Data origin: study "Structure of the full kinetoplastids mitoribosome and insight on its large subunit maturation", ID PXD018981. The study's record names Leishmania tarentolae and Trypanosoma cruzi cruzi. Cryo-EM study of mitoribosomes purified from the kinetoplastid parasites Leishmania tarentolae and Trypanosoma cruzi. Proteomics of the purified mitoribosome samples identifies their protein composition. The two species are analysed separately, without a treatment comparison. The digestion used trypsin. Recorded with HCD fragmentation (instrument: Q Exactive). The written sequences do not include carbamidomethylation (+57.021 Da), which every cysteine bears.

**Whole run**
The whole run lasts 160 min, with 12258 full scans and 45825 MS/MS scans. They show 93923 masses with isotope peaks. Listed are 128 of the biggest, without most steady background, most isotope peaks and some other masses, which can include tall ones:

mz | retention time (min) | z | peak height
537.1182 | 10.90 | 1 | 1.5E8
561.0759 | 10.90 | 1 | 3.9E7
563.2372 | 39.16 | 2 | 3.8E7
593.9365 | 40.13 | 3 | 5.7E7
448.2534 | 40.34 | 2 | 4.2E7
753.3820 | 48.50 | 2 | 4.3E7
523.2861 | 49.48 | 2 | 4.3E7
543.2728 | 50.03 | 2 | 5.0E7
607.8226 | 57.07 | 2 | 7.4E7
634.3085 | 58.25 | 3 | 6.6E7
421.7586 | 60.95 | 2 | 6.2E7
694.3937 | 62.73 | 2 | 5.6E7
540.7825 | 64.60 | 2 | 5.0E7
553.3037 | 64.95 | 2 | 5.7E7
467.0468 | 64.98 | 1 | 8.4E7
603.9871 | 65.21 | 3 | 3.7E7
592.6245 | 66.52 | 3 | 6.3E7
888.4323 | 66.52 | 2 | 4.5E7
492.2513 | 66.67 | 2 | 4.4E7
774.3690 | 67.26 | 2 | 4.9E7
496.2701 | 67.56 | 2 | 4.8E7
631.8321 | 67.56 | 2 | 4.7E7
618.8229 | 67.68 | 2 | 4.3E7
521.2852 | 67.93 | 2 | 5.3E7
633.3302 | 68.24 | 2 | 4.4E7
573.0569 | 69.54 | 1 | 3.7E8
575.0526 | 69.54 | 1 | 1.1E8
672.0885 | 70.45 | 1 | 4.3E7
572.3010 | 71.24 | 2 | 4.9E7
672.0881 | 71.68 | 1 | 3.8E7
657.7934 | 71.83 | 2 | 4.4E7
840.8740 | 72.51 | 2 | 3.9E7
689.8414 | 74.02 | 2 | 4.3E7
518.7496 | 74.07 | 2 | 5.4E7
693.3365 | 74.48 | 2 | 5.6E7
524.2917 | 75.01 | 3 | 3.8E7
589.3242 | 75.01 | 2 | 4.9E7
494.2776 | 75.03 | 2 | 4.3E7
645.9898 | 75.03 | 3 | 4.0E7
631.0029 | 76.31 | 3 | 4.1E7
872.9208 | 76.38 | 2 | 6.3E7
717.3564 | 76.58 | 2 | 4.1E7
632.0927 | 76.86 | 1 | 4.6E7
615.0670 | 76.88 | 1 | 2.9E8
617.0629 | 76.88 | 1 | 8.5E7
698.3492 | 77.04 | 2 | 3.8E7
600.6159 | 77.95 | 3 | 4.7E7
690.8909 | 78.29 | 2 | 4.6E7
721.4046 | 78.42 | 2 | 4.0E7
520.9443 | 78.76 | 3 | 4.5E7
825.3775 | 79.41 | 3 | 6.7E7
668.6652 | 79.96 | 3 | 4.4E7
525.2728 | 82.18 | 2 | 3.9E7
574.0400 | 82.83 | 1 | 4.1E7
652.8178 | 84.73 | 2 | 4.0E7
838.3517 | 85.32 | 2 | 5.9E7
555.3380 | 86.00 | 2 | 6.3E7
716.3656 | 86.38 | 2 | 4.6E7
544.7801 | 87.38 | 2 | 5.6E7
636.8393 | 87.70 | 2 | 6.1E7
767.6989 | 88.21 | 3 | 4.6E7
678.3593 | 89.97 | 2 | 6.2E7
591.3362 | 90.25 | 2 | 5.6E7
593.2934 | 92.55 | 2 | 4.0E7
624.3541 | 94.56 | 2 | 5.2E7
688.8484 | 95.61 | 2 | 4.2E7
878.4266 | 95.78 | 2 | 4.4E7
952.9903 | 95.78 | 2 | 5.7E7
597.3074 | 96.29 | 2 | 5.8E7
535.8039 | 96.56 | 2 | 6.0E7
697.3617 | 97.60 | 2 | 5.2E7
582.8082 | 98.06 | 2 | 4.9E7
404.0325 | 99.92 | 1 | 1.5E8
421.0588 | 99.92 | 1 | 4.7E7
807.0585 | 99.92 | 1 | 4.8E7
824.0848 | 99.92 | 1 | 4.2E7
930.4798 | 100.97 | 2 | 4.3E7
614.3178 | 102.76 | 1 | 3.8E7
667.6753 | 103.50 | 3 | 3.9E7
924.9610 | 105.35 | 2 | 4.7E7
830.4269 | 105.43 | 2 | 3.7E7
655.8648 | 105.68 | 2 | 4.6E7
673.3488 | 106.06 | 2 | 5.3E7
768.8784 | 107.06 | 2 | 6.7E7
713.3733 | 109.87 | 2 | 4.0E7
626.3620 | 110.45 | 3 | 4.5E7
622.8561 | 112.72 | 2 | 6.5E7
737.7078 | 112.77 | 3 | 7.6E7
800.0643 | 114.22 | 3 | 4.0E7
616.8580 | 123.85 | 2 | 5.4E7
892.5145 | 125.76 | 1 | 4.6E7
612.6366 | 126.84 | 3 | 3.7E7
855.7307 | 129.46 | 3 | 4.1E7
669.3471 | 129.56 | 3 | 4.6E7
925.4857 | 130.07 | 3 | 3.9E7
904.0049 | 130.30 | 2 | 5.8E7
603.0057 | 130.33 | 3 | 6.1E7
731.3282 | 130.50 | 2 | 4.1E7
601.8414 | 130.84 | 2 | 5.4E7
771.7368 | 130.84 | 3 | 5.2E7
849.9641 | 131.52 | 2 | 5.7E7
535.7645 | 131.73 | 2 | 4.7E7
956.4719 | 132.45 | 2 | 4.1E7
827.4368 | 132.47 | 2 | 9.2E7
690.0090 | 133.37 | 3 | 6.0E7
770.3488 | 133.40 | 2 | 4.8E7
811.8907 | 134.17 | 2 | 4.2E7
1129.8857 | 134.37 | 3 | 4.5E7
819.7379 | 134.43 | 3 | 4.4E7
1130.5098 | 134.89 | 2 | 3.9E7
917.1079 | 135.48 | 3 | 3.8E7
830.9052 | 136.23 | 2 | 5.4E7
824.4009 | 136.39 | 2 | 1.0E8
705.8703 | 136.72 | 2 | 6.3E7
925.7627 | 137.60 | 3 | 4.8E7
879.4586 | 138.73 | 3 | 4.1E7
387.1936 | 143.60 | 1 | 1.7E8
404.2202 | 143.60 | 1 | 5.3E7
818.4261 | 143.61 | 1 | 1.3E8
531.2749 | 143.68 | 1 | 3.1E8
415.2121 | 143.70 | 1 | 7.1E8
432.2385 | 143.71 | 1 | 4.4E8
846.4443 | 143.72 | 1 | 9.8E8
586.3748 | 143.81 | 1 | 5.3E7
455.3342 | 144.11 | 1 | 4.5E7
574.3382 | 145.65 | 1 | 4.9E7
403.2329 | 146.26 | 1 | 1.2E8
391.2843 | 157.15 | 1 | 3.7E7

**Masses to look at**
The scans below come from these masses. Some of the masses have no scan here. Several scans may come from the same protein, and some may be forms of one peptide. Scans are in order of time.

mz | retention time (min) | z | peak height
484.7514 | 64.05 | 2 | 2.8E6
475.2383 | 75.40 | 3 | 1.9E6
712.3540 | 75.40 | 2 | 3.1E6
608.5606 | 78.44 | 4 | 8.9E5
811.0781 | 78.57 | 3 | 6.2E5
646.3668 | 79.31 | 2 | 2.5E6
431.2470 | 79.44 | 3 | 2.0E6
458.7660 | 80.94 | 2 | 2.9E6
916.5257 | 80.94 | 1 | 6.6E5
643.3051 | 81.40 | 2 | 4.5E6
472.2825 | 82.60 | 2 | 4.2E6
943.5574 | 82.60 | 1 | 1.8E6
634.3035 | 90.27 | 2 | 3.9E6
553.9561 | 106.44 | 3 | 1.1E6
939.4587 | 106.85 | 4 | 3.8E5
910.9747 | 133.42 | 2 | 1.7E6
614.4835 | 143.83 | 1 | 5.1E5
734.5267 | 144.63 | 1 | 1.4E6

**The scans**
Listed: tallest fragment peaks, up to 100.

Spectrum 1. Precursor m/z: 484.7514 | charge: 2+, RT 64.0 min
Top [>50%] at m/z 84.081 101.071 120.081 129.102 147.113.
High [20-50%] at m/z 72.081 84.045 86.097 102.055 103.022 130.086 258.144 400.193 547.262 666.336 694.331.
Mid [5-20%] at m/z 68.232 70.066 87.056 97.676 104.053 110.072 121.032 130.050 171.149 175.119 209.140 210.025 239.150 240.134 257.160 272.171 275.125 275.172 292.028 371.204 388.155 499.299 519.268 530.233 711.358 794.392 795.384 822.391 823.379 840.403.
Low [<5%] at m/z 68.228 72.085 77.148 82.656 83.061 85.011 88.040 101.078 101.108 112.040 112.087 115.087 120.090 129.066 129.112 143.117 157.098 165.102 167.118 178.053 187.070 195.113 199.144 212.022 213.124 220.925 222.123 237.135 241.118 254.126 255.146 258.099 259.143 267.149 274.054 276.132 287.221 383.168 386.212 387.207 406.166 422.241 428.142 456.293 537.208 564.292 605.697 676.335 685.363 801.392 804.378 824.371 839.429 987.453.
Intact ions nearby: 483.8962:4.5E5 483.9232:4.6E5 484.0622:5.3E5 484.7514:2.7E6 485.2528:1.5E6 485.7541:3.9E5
Fragment ions: 147.113 [y1+ +K], 275.172 [y2+ +Q], 422.241 [y3+ +F], 130.050 [b1+ +[Acetyl]-S], 400.193 [b3+ +NR], 547.262 [b4+ +F], 694.331 [b5+ +F], 822.391 [b6+ +Q], 129.102 [y1-H2O+], 130.086 [y1-NH3+], 257.160 [y2-H2O+], 258.144 [y2-NH3+], 383.168 [b3-NH3+], 530.233 [b4-NH3+], 804.378 [b6-H2O+], 102.055 [a1+], 519.268 [a4+], 666.336 [a5+], 794.392 [a6+], 84.045 [immonium Q-NH3], 84.081 [immonium K-NH3], 87.056 [immonium N], 101.071 [immonium Q], 101.108 [immonium K], 112.087 [immonium R-NH3], 120.081 [immonium F], 129.112 [immonium R]
What it could be:
#1 [Acetyl]-SNRFFQK | 95%
From: Uncharacterized protein (LtaPh_1803300, A0A640KDG8)
Likely interfering peptide: HHMMIDGEINPR (3+, m/z 483.90): 175.119 [y1+], 272.171 [y2+], 275.125 [b2+], 386.212 [y3+], 406.166 [b3+], 499.299 [y4+], 537.208 [b4+], 685.363 [y6+]

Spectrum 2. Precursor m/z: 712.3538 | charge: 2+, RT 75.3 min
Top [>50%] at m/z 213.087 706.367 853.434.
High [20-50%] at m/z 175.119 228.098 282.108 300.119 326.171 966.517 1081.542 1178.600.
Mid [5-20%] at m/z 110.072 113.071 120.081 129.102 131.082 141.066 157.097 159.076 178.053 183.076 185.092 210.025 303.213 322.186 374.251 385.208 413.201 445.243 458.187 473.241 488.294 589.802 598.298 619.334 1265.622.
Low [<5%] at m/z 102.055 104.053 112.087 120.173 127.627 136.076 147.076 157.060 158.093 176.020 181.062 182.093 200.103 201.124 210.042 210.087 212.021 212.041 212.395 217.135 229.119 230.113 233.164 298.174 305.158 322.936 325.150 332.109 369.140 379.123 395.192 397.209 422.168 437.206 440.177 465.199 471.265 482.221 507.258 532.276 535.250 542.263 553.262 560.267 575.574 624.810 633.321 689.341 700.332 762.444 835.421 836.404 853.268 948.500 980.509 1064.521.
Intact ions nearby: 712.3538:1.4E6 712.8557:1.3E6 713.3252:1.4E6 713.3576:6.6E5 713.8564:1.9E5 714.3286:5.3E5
Fragment ions: 175.119 [y1+ +R], 303.213 [y2+ +K], 374.251 [y3+ +A], 488.294 [y4+ +N], 619.334 [y5+ +M], 706.367 [y6+ +S], 853.434 [y7+ +F], 966.517 [y8+ +L], 1081.542 [y9+ +D], 1178.600 [y10+ +P], 589.802 [y10++], 1265.622 [y11+ +S], 633.321 [y11++], 159.076 [b2+ +AS], 458.187 [b5+ +SPD], 158.093 [y1-NH3+], 471.265 [y4-NH3+], 689.341 [y6-NH3+], 835.421 [y7-H2O+], 836.404 [y7-NH3+], 948.500 [y8-H2O+], 1064.521 [y9-NH3+], 532.276 [y9-H2O++], 624.810 [y11-NH3++], 141.066 [b2-H2O+], 228.098 [b3-H2O+], 325.150 [b4-H2O+], 440.177 [b5-H2O+], 553.262 [b6-H2O+], 700.332 [b7-H2O+], 131.082 [a2+], 157.097 [internal-SP-CO], 185.092 [internal-SP], 201.124 [internal-DL-CO], 213.087 [internal-PD], 229.119 [internal-DL], 282.108 [internal-SPD-H2O], 300.119 [internal-SPD], 326.171 [internal-PDL], 413.201 [internal-SPDL], 473.241 [internal-PDLF], 560.267 [internal-PDLFS], 104.053 [immonium M], 112.087 [immonium R-NH3], 120.081 [immonium F]
What it could be:
#1 ASSPDLFSMNAKR | 99%
From: Uncharacterized protein (LtaPh_0200400, A0A640K8F8)

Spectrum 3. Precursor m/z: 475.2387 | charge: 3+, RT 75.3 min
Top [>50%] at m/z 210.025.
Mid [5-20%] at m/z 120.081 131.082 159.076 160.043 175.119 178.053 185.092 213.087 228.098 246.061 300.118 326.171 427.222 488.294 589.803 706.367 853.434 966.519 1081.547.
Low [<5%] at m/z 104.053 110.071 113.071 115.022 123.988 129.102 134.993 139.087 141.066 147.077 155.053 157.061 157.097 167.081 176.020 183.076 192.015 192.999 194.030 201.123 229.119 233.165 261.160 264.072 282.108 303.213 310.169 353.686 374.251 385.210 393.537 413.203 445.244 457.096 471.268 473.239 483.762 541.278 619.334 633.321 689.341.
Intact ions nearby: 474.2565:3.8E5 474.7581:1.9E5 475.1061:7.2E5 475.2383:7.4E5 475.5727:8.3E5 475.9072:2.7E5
Same neutral mass as scan 2, at another charge and at about the same time. The peaks in common include that scan's y4+, y5+, y6+, y7+, y8+, y9+, y10++ and y11++.
Fragment ions: 175.119 [y1+ +R], 303.213 [y2+ +K], 374.251 [y3+ +A], 488.294 [y4+ +N], 619.334 [y5+ +M], 310.169 [y5++], 706.367 [y6+ +S], 353.686 [y6++], 853.434 [y7+ +F], 427.222 [y7++], 966.519 [y8+ +L], 483.762 [y8++], 1081.547 [y9+ +D], 541.278 [y9++], 589.803 [y10++ +P], 393.537 [y10+++], 633.321 [y11++ +S], 159.076 [b2+ +AS], 471.268 [y4-NH3+], 689.341 [y6-NH3+], 141.066 [b2-H2O+], 228.098 [b3-H2O+], 131.082 [a2+], 282.108 [internal-SPD-H2O], 300.118 [internal-SPD], 326.171 [internal-PDL], 413.203 [internal-SPDL], 473.239 [internal-PDLF], 104.053 [immonium M], 120.081 [immonium F]
What it could be:
#1 ASSPDLFSMNAKR | 99%
From: Uncharacterized protein (LtaPh_0200400, A0A640K8F8)

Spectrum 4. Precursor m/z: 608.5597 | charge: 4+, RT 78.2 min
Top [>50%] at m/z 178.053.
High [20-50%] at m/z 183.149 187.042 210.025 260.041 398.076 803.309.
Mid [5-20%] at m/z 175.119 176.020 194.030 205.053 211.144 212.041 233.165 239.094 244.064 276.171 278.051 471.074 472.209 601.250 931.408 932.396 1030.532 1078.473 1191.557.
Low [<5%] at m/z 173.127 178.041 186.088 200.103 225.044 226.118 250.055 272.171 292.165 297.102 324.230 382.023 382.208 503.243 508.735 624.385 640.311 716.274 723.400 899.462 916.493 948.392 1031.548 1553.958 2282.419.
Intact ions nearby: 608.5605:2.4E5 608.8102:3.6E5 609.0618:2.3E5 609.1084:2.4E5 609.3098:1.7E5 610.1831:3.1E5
Fragment ions: 175.119 [y1+ +R], 472.209 [y3+ +HC], 601.250 [y4+ +E], 716.274 [y5+ +D], 803.309 [y6+ +S], 931.408 [y7+ +K], 1078.473 [y8+ +F], 1191.557 [y9+ +L], 916.493 [b9+], 1030.532 [b10+ +N], 899.462 [b9-NH3+]
What it could be:
#1 SAQGYKPIANPILFKSDEHCR | 99%
From: Uncharacterized protein (LtaPh_1803300, A0A640KDG8)

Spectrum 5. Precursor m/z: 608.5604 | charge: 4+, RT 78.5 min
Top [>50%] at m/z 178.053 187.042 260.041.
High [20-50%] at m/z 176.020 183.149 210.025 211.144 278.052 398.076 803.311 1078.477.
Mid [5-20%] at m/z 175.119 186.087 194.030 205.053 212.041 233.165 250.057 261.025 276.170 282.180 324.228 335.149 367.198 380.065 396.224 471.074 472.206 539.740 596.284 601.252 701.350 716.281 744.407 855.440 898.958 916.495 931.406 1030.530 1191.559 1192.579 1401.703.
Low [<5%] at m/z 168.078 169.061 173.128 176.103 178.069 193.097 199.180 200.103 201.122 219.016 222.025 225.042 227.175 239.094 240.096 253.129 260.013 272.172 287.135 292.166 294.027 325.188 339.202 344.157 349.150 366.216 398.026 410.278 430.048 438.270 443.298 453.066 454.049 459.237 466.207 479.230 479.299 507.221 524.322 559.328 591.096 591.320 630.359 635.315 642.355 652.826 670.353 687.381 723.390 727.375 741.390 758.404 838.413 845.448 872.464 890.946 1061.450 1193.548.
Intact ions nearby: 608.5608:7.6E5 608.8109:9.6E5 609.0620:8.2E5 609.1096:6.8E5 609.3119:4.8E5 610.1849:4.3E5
Same precursor as scan 4 and at about the same time. Recurring here: scan 4's y1+, y3+, y4+, y5+, y6+, y7+, y8+ and y9+.
Fragment ions: 175.119 [y1+ +R], 335.149 [y2+ +C], 168.078 [y2++], 472.206 [y3+ +H], 601.252 [y4+ +E], 716.281 [y5+ +D], 803.311 [y6+ +S], 931.406 [y7+ +K], 466.207 [y7++], 1078.477 [y8+ +F], 539.740 [y8++], 1191.559 [y9+ +L], 596.284 [y9++], 652.826 [y10++ +I], 1401.703 [y11+ +P], 701.350 [y11++], 898.958 [y15++], 287.135 [b3+ +SAQ], 344.157 [b4+ +G], 507.221 [b5+ +Y], 635.315 [b6+ +K], 845.448 [b8+ +PI], 916.495 [b9+ +A], 1030.530 [b10+ +N], 1061.450 [y8-NH3+], 282.180 [internal-PIA], 324.228 [internal-PIL], 325.188 [internal-NPI], 349.150 [internal-QGY], 396.224 [internal-PIAN], 410.278 [internal-KPIA], 438.270 [internal-NPIL]
What it could be:
#1 SAQGYKPIANPILFKSDEHCR | 99%
From: Uncharacterized protein (LtaPh_1803300, A0A640KDG8)

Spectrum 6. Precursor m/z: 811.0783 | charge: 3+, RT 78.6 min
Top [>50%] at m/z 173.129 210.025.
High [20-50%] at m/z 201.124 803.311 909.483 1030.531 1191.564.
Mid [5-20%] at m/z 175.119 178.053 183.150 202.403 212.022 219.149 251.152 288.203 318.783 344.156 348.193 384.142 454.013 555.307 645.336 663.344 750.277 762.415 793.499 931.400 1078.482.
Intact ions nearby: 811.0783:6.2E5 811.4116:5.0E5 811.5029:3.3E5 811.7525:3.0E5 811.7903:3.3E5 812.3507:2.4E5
Same neutral mass as scan 5, in a different charge state and at about the same time. Recurring here: that scan's b4+, b10+, y1+, y6+, y7+, y8+ and y9+.
Fragment ions: 175.119 [y1+ +R], 803.311 [y6+], 931.400 [y7+ +K], 1078.482 [y8+ +F], 1191.564 [y9+ +L], 344.156 [b4+], 1030.531 [b10+]
What it could be:
#1 SAQGYKPIANPILFKSDEHCR | 90%
From: Uncharacterized protein (LtaPh_1803300, A0A640KDG8)

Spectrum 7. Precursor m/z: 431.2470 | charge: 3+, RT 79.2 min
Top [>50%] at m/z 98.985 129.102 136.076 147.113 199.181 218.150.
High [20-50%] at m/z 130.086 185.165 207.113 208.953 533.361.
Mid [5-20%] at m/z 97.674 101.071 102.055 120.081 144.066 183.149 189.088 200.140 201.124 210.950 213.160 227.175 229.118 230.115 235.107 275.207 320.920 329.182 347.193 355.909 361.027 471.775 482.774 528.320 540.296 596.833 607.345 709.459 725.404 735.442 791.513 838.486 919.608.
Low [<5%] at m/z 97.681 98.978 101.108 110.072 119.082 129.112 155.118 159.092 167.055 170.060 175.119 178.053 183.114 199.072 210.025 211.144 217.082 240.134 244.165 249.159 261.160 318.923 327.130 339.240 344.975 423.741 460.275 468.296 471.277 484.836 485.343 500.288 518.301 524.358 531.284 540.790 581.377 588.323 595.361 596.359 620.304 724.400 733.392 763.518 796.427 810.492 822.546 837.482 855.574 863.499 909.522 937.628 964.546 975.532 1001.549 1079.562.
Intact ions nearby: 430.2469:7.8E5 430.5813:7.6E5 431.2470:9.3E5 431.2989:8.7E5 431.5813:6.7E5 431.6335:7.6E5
Fragment ions: 147.113 [y1+ +K], 218.150 [y2+ +A], 347.193 [y3+ +E], 460.275 [y4+ +L], 607.345 [y5+ +F], 735.442 [y6+ +K], 863.499 [y7+ +Q], 964.546 [y8+ +T], 482.774 [y8++], 540.296 [y9++ +D], 596.833 [y10++ +L], 213.160 [b2+ +VL], 129.102 [y1-H2O+], 130.086 [y1-NH3+], 200.140 [y2-H2O+], 201.124 [y2-NH3+], 329.182 [y3-H2O+], 423.741 [y7-NH3++], 531.284 [y9-H2O++], 588.323 [y10-NH3++], 185.165 [a2+], 518.301 [internal-KFLE], 101.071 [immonium Q], 101.108 [immonium K], 102.055 [immonium E], 120.081 [immonium F]
What it could be:
#1 VLDTQKFLEAK | 99%
From: Uncharacterized protein (LtaPh_1803300, A0A640KDG8)

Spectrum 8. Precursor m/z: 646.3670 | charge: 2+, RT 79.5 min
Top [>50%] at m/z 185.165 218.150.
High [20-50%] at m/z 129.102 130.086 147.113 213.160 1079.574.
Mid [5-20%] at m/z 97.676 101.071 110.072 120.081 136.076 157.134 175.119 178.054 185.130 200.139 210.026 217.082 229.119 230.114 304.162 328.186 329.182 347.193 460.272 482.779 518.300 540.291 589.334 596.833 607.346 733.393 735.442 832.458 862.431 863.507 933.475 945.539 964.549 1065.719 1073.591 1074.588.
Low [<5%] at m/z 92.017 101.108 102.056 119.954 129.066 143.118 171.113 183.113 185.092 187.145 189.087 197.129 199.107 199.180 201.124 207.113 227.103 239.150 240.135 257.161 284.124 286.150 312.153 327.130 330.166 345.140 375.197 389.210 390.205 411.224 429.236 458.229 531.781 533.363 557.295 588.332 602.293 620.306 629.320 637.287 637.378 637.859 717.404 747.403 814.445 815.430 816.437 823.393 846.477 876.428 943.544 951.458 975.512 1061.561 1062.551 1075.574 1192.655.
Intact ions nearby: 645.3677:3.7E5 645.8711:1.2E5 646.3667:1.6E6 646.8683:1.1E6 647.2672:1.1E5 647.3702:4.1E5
The same neutral mass as scan 7, in a different charge state and at about the same time. The peaks in common include scan 7's y4+, y5+, y6+, y7+, y8+, y8++, y9++ and y10++.
Fragment ions: 147.113 [y1+ +K], 218.150 [y2+ +A], 347.193 [y3+ +E], 460.272 [y4+ +L], 607.346 [y5+ +F], 735.442 [y6+ +K], 863.507 [y7+ +Q], 964.549 [y8+ +T], 482.779 [y8++], 1079.574 [y9+ +D], 540.291 [y9++], 1192.655 [y10+ +L], 596.833 [y10++], 213.160 [b2+ +VL], 328.186 [b3+ +D], 429.236 [b4+ +T], 557.295 [b5+ +Q], 832.458 [b7+ +KF], 945.539 [b8+ +L], 1074.588 [b9+ +E], 129.102 [y1-H2O+], 130.086 [y1-NH3+], 200.139 [y2-H2O+], 201.124 [y2-NH3+], 329.182 [y3-H2O+], 330.166 [y3-NH3+], 589.334 [y5-H2O+], 846.477 [y7-NH3+], 1061.561 [y9-H2O+], 1062.551 [y9-NH3+], 531.781 [y9-NH3++], 411.224 [b4-H2O+], 814.445 [b7-H2O+], 815.430 [b7-NH3+], 185.165 [a2+], 637.859 [precursor-NH3++], 189.087 [internal-DT-CO], 217.082 [internal-DT], 229.119 [internal-LD], 230.114 [internal-TQ], 257.161 [internal-QK], 327.130 [internal-DTQ-H2O], 345.140 [internal-DTQ], 390.205 [internal-FLE], 518.300 [internal-KFLE], 101.071 [immonium Q], 101.108 [immonium K], 102.056 [immonium E], 120.081 [immonium F], 816.437 [b7-NH3+ iso1]
What it could be:
#1 VLDTQKFLEAK | 99%
From: Uncharacterized protein (LtaPh_1803300, A0A640KDG8)

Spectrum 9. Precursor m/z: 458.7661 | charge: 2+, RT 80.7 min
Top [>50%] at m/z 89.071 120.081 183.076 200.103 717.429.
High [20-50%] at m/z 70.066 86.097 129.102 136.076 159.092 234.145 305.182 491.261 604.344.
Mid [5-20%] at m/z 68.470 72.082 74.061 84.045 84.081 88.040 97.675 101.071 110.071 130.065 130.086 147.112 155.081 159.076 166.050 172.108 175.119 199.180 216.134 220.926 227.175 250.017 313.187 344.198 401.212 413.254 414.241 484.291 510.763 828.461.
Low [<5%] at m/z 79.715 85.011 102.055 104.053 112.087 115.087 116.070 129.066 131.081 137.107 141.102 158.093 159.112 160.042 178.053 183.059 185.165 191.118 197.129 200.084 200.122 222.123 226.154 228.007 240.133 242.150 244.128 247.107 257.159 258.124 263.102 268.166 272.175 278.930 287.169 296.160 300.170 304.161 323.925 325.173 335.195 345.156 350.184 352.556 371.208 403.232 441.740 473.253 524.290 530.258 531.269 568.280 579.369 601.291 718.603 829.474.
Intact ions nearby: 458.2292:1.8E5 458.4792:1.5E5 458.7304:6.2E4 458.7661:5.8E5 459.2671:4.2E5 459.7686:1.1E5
Fragment ions: 147.112 [y1+ +K], 234.145 [y2+ +S], 305.182 [y3+ +A], 491.261 [y4+ +W], 604.344 [y5+ +L], 717.429 [y6+ +L], 200.103 [b2+ +AQ], 313.187 [b3+ +L], 129.102 [y1-H2O+], 130.086 [y1-NH3+], 216.134 [y2-H2O+], 287.169 [y3-H2O+], 473.253 [y4-H2O+], 828.461 [y7-NH3+], 414.241 [y7-H2O++], 183.076 [b2-NH3+], 296.160 [b3-NH3+], 172.108 [a2+], 131.081 [internal-AS-CO], 159.076 [internal-AS], 199.180 [internal-LL-CO], 227.175 [internal-LL], 242.150 [internal-QL], 258.124 [internal-WA], 272.175 [internal-LW-CO], 300.170 [internal-LW], 345.156 [internal-WAS], 371.208 [internal-LWA], 413.254 [internal-LLW], 484.291 [internal-LLWA], 84.045 [immonium Q-NH3], 84.081 [immonium K-NH3], 86.097 [immonium L/I], 101.071 [immonium Q], 159.092 [immonium W]
What it could be:
#1 AQLLWASK | 99%
From: Uncharacterized protein (LtaPh_1803300, A0A640KDG8)

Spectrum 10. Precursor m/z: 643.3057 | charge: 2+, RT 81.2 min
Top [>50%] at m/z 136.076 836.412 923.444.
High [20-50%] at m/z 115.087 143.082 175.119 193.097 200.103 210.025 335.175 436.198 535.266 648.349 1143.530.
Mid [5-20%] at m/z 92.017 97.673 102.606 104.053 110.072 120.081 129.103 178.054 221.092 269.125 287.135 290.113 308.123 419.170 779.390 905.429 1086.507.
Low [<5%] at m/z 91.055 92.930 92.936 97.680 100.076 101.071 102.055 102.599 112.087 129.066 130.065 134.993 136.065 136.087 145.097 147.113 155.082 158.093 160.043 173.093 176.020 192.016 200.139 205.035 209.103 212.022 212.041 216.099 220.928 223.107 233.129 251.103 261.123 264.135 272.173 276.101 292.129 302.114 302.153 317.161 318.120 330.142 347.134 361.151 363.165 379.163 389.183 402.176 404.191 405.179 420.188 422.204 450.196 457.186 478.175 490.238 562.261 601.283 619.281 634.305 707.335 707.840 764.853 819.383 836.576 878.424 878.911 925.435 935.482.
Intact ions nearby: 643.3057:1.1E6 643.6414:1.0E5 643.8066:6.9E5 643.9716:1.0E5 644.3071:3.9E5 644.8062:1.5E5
Fragment ions: 175.119 [y1+ +R], 436.198 [y3+ +TC], 535.266 [y4+ +V], 648.349 [y5+ +L], 779.390 [y6+ +M], 836.412 [y7+ +G], 923.444 [y8+ +S], 1086.507 [y9+ +Y], 1143.530 [y10+ +G], 143.082 [b2+ +AA], 200.103 [b3+ +G], 363.165 [b4+ +Y], 450.196 [b5+ +S], 158.093 [y1-NH3+], 318.120 [y2-NH3+], 419.170 [y3-NH3+], 819.383 [y7-NH3+], 905.429 [y8-H2O+], 115.087 [a2+], 422.204 [a5+], 634.305 [precursor-H2O++], 101.071 [internal-AG-CO], 129.066 [internal-AG], 193.097 [internal-GY-CO], 221.092 [internal-GY], 223.107 [internal-YS-CO], 251.103 [internal-YS], 276.101 [internal-SGM], 290.113 [internal-GYS-H2O], 292.129 [internal-AGY], 302.153 [internal-GML], 308.123 [internal-GYS], 361.151 [internal-VTC], 379.163 [internal-AGYS], 389.183 [internal-SGML], 104.053 [immonium M], 112.087 [immonium R-NH3], 136.076 [immonium Y]
What it could be:
#1 AAGYSGMLVTCR | 99%
From: Uncharacterized protein (LtaPh_1803300, A0A640KDG8)

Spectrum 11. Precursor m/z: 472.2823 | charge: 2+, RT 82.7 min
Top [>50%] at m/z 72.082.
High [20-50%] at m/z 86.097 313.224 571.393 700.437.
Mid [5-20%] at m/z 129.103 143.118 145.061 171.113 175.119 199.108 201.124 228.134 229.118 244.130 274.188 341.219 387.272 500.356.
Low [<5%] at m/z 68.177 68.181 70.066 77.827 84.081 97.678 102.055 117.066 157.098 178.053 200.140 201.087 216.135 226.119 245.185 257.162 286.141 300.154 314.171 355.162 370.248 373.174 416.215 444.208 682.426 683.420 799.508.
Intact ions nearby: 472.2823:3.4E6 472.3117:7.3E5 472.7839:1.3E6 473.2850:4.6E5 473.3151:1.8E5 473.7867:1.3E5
Fragment ions: 175.119 [y1+ +R], 274.188 [y2+ +V], 387.272 [y3+ +L], 500.356 [y4+ +I], 571.393 [y5+ +A], 700.437 [y6+ +E], 799.508 [y7+ +V], 145.061 [b2+ +SG], 244.130 [b3+ +V], 373.174 [b4+ +E], 444.208 [b5+ +A], 257.162 [y2-NH3+], 370.248 [y3-NH3+], 682.426 [y6-H2O+], 226.119 [b3-H2O+], 355.162 [b4-H2O+], 117.066 [a2+], 216.135 [a3+], 416.215 [a5+], 129.103 [internal-GV-CO], 157.098 [internal-GV], 201.087 [internal-EA], 201.124 [internal-VE-CO], 229.118 [internal-VE], 286.141 [internal-GVE], 300.154 [internal-VEA], 314.171 [internal-EAI], 72.082 [immonium V], 86.097 [immonium L/I], 102.055 [immonium E]
What it could be:
#1 SGVEAILVR | 99%
From: Uncharacterized protein (LtaPh_0200400, A0A640K8F8)

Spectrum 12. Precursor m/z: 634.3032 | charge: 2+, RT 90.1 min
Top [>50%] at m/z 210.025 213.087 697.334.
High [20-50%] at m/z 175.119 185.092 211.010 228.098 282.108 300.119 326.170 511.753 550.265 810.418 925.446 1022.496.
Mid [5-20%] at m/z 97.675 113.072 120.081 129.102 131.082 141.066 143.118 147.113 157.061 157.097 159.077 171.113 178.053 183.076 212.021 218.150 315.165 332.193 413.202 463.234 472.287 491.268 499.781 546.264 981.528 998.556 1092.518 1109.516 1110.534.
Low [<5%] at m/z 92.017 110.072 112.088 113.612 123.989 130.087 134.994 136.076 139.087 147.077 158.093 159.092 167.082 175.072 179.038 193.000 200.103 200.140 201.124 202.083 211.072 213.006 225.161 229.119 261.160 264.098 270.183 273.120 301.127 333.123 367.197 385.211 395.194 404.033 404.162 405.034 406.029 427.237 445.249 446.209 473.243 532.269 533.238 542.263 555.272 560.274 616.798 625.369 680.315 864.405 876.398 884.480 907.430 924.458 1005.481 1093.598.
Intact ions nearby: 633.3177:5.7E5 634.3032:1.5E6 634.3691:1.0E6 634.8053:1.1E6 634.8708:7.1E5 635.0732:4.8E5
Relative to scan 2, this peptide measures about 156.10 Da lighter. The peaks in common include scan 2's b2+. Moved by the same mass: that scan's y2+ to 147.113 (y1+ here), y3+ to 218.150 (y2+ here), y4+ to 332.193 (y3+ here), y5+ to 463.234 (y4+ here), y6+ to 550.265 (y5+ here).
Fragment ions: 147.113 [y1+ +K], 218.150 [y2+ +A], 332.193 [y3+ +N], 463.234 [y4+ +M], 550.265 [y5+ +S], 697.334 [y6+ +F], 810.418 [y7+ +L], 925.446 [y8+ +D], 1022.496 [y9+ +P], 511.753 [y9++], 555.272 [y10++ +S], 159.077 [b2+ +AS], 129.102 [y1-H2O+], 130.087 [y1-NH3+], 200.140 [y2-H2O+], 201.124 [y2-NH3+], 315.165 [y3-NH3+], 446.209 [y4-NH3+], 533.238 [y5-NH3+], 907.430 [y8-H2O+], 1005.481 [y9-NH3+], 546.264 [y10-H2O++], 141.066 [b2-H2O+], 228.098 [b3-H2O+], 131.082 [a2+], 147.077 [internal-SS-CO], 157.061 [internal-SS-H2O], 157.097 [internal-SP-CO], 167.082 [internal-SP-H2O], 175.072 [internal-SS], 185.092 [internal-SP], 213.087 [internal-PD], 229.119 [internal-DL], 261.160 [internal-LF], 282.108 [internal-SPD-H2O], 300.119 [internal-SPD], 326.170 [internal-PDL], 333.123 [internal-SMN], 404.162 [internal-SMNA], 413.202 [internal-SPDL], 473.243 [internal-PDLF], 560.274 [internal-PDLFS], 120.081 [immonium F]
What it could be:
#1 ASSPDLFSMNAK | 99%
From: Uncharacterized protein (LtaPh_0200400, A0A640K8F8)

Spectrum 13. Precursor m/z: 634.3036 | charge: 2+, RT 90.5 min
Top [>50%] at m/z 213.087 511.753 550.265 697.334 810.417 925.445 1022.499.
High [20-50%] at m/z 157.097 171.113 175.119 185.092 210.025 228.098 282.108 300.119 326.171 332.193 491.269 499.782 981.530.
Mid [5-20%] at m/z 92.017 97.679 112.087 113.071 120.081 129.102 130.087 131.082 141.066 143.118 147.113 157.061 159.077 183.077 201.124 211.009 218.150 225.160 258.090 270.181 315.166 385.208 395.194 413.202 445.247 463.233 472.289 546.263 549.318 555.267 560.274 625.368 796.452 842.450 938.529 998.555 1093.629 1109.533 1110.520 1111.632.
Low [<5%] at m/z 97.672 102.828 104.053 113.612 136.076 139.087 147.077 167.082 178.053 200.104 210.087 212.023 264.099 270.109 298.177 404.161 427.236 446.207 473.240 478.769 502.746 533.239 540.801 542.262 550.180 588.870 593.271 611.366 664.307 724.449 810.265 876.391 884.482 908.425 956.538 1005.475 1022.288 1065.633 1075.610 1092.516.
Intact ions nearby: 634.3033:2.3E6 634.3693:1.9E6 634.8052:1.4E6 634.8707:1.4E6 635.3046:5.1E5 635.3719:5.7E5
Same precursor as scan 12 and at about the same time. Shared peaks include that scan's y4+, y5+, y6+, y7+, y8+, y9+, y9++ and y10++.
Fragment ions: 147.113 [y1+ +K], 218.150 [y2+ +A], 332.193 [y3+ +N], 463.233 [y4+ +M], 550.265 [y5+ +S], 697.334 [y6+ +F], 810.417 [y7+ +L], 925.445 [y8+ +D], 1022.499 [y9+ +P], 511.753 [y9++], 1109.533 [y10+ +S], 555.267 [y10++], 159.077 [b2+ +AS], 129.102 [y1-H2O+], 130.087 [y1-NH3+], 201.124 [y2-NH3+], 315.166 [y3-NH3+], 446.207 [y4-NH3+], 533.239 [y5-NH3+], 908.425 [y8-NH3+], 1005.475 [y9-NH3+], 502.746 [y9-H2O++], 546.263 [y10-H2O++], 141.066 [b2-H2O+], 228.098 [b3-H2O+], 131.082 [a2+], 157.097 [internal-SP-CO], 167.082 [internal-SP-H2O], 185.092 [internal-SP], 213.087 [internal-PD], 282.108 [internal-SPD-H2O], 300.119 [internal-SPD], 326.171 [internal-PDL], 404.161 [internal-SMNA], 413.202 [internal-SPDL], 473.240 [internal-PDLF], 560.274 [internal-PDLFS], 104.053 [immonium M], 120.081 [immonium F]
What it could be:
#1 ASSPDLFSMNAK | 99%
From: Uncharacterized protein (LtaPh_0200400, A0A640K8F8)

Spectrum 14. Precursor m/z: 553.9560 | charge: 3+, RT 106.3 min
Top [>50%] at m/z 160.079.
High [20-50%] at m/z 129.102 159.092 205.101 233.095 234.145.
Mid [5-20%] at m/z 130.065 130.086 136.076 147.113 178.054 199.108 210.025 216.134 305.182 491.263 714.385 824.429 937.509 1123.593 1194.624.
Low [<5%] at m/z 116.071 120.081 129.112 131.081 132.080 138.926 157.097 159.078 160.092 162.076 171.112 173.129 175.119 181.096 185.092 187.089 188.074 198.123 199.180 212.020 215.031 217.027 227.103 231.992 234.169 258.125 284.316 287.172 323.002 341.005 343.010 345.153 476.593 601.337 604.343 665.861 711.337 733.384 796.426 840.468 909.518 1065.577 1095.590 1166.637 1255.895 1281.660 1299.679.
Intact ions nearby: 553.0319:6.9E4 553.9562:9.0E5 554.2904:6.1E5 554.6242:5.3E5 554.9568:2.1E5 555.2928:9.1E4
Relative to scan 9, the neutral mass is about 743.33 Da heavier. Recurring here: scan 9's y1+, y2+, y3+, y4+ and y5+.
Fragment ions: 147.113 [y1+ +K], 234.145 [y2+ +S], 305.182 [y3+ +A], 491.263 [y4+ +W], 604.343 [y5+ +L], 601.337 [y10++], 665.861 [y11++ +E], 714.385 [y12++ +P], 476.593 [y12+++], 233.095 [b2+ +MT], 129.102 [y1-H2O+], 130.086 [y1-NH3+], 216.134 [y2-H2O+], 287.172 [y3-H2O+], 205.101 [a2+], 171.112 [internal-TP-CO], 181.096 [internal-TP-H2O], 199.108 [internal-TP], 227.103 [internal-PE], 258.125 [internal-WA], 345.153 [internal-WAS], 711.337 [internal-PEERAQ], 129.112 [immonium R], 159.092 [immonium W]
What it could be:
#1 MTPEERAQLLWASK | 99%
From: Uncharacterized protein (LtaPh_1803300, A0A640KDG8)

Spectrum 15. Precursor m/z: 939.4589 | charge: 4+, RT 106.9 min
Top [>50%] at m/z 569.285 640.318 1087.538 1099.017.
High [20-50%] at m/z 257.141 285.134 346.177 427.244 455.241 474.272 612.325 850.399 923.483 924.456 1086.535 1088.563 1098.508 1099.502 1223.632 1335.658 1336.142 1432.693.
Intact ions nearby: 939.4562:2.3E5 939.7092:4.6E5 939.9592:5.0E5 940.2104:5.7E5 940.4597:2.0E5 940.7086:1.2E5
Fragment ions: none made
What it could be: not identified

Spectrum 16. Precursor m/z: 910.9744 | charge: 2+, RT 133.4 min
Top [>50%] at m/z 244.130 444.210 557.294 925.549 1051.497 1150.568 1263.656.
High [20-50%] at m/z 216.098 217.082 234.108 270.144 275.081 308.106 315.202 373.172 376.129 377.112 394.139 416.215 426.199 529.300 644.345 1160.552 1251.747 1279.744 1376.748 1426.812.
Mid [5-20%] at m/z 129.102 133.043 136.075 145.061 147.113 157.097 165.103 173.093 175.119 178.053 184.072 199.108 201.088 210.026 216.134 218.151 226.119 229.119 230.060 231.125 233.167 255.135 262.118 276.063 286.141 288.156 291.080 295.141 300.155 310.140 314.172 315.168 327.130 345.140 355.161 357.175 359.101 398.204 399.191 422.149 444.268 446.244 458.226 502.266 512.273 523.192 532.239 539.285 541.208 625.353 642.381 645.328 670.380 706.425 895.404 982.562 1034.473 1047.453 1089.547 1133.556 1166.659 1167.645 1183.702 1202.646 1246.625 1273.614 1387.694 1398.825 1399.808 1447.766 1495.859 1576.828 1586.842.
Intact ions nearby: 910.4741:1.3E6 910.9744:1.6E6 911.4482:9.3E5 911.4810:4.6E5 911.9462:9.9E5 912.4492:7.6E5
Fragment ions: 234.108 [y2+ +NT], 394.139 [y3+ +C], 541.208 [y4+ +F], 895.404 [y8+], 1051.497 [y9+ +R], 1150.568 [y10+ +V], 1263.656 [y11+ +L], 1376.748 [y12+ +I], 1447.766 [y13+ +A], 1576.828 [y14+ +E], 145.061 [b2+ +SG], 244.130 [b3+ +V], 373.172 [b4+ +E], 444.210 [b5+ +A], 557.294 [b6+ +I], 670.380 [b7+ +L], 925.549 [b9+ +VR], 982.562 [b10+ +G], 1166.659 [b12+ +PS], 1279.744 [b13+ +L], 1426.812 [b14+ +F], 1586.842 [b15+ +C], 216.098 [y2-H2O+], 217.082 [y2-NH3+], 376.129 [y3-H2O+], 377.112 [y3-NH3+], 523.192 [y4-H2O+], 1034.473 [y9-NH3+], 1133.556 [y10-NH3+], 1246.625 [y11-NH3+], 226.119 [b3-H2O+], 355.161 [b4-H2O+], 426.199 [b5-H2O+], 539.285 [b6-H2O+], 216.134 [a3+], 416.215 [a5+], 529.300 [a6+], 642.381 [a7+], 1251.747 [a13+], 129.102 [internal-GV-CO], 157.097 [internal-GV], 173.093 [internal-EA-CO], 201.088 [internal-EA], 229.119 [internal-VE], 275.081 [internal-CN], 286.141 [internal-GVE], 300.155 [internal-VEA], 308.106 [internal-FC], 314.172 [internal-EAI], 357.175 [internal-GVEA], 422.149 [internal-FCN], 133.043 [immonium C(cam)]
What it could be:
#1 SGVEAILVRGPSLFCNT picked at isotope +1 | 99%
From: Uncharacterized protein (LtaPh_0200400, A0A640K8F8)

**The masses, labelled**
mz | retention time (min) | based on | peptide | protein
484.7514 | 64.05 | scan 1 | [Acetyl]-SNRFFQK | Uncharacterized protein (A0A640KDG8)
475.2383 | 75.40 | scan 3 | ASSPDLFSMNAKR | Uncharacterized protein (A0A640K8F8)
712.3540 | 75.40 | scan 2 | ASSPDLFSMNAKR | Uncharacterized protein (A0A640K8F8)
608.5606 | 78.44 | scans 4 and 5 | SAQGYKPIANPILFKSDEHCR | Uncharacterized protein (A0A640KDG8)
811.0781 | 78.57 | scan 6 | SAQGYKPIANPILFKSDEHCR | Uncharacterized protein (A0A640KDG8)
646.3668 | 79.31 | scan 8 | VLDTQKFLEAK | Uncharacterized protein (A0A640KDG8)
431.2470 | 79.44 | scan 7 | VLDTQKFLEAK | Uncharacterized protein (A0A640KDG8)
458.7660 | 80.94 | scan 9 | AQLLWASK | Uncharacterized protein (A0A640KDG8)
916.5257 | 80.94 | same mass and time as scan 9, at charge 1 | AQLLWASK | Uncharacterized protein (A0A640KDG8)
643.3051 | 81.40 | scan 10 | AAGYSGMLVTCR | Uncharacterized protein (A0A640KDG8)
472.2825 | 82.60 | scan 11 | SGVEAILVR | Uncharacterized protein (A0A640K8F8)
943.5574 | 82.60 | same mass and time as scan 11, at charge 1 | SGVEAILVR | Uncharacterized protein (A0A640K8F8)
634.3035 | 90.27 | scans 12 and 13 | ASSPDLFSMNAK | Uncharacterized protein (A0A640K8F8)
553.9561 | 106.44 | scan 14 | MTPEERAQLLWASK | Uncharacterized protein (A0A640KDG8)
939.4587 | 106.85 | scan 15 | unknown | -
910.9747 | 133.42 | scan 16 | SGVEAILVRGPSLFCNT picked at isotope +1 | Uncharacterized protein (A0A640K8F8)
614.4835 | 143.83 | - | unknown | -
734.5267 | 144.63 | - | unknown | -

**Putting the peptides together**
- Scans 1, 4, 5, 6, 7, 8, 9, 10 and 14: 6 peptides of Uncharacterized protein (LtaPh_1803300, A0A640KDG8). These scans cover residues 2-8, 22-42, 51-62, 75-85 and 88-101 of its 103 residues.
- Scans 2, 3, 11, 12, 13 and 16: 4 peptides of Uncharacterized protein (LtaPh_0200400, A0A640K8F8). These scans cover residues 1073-1102 of its 1102 residues.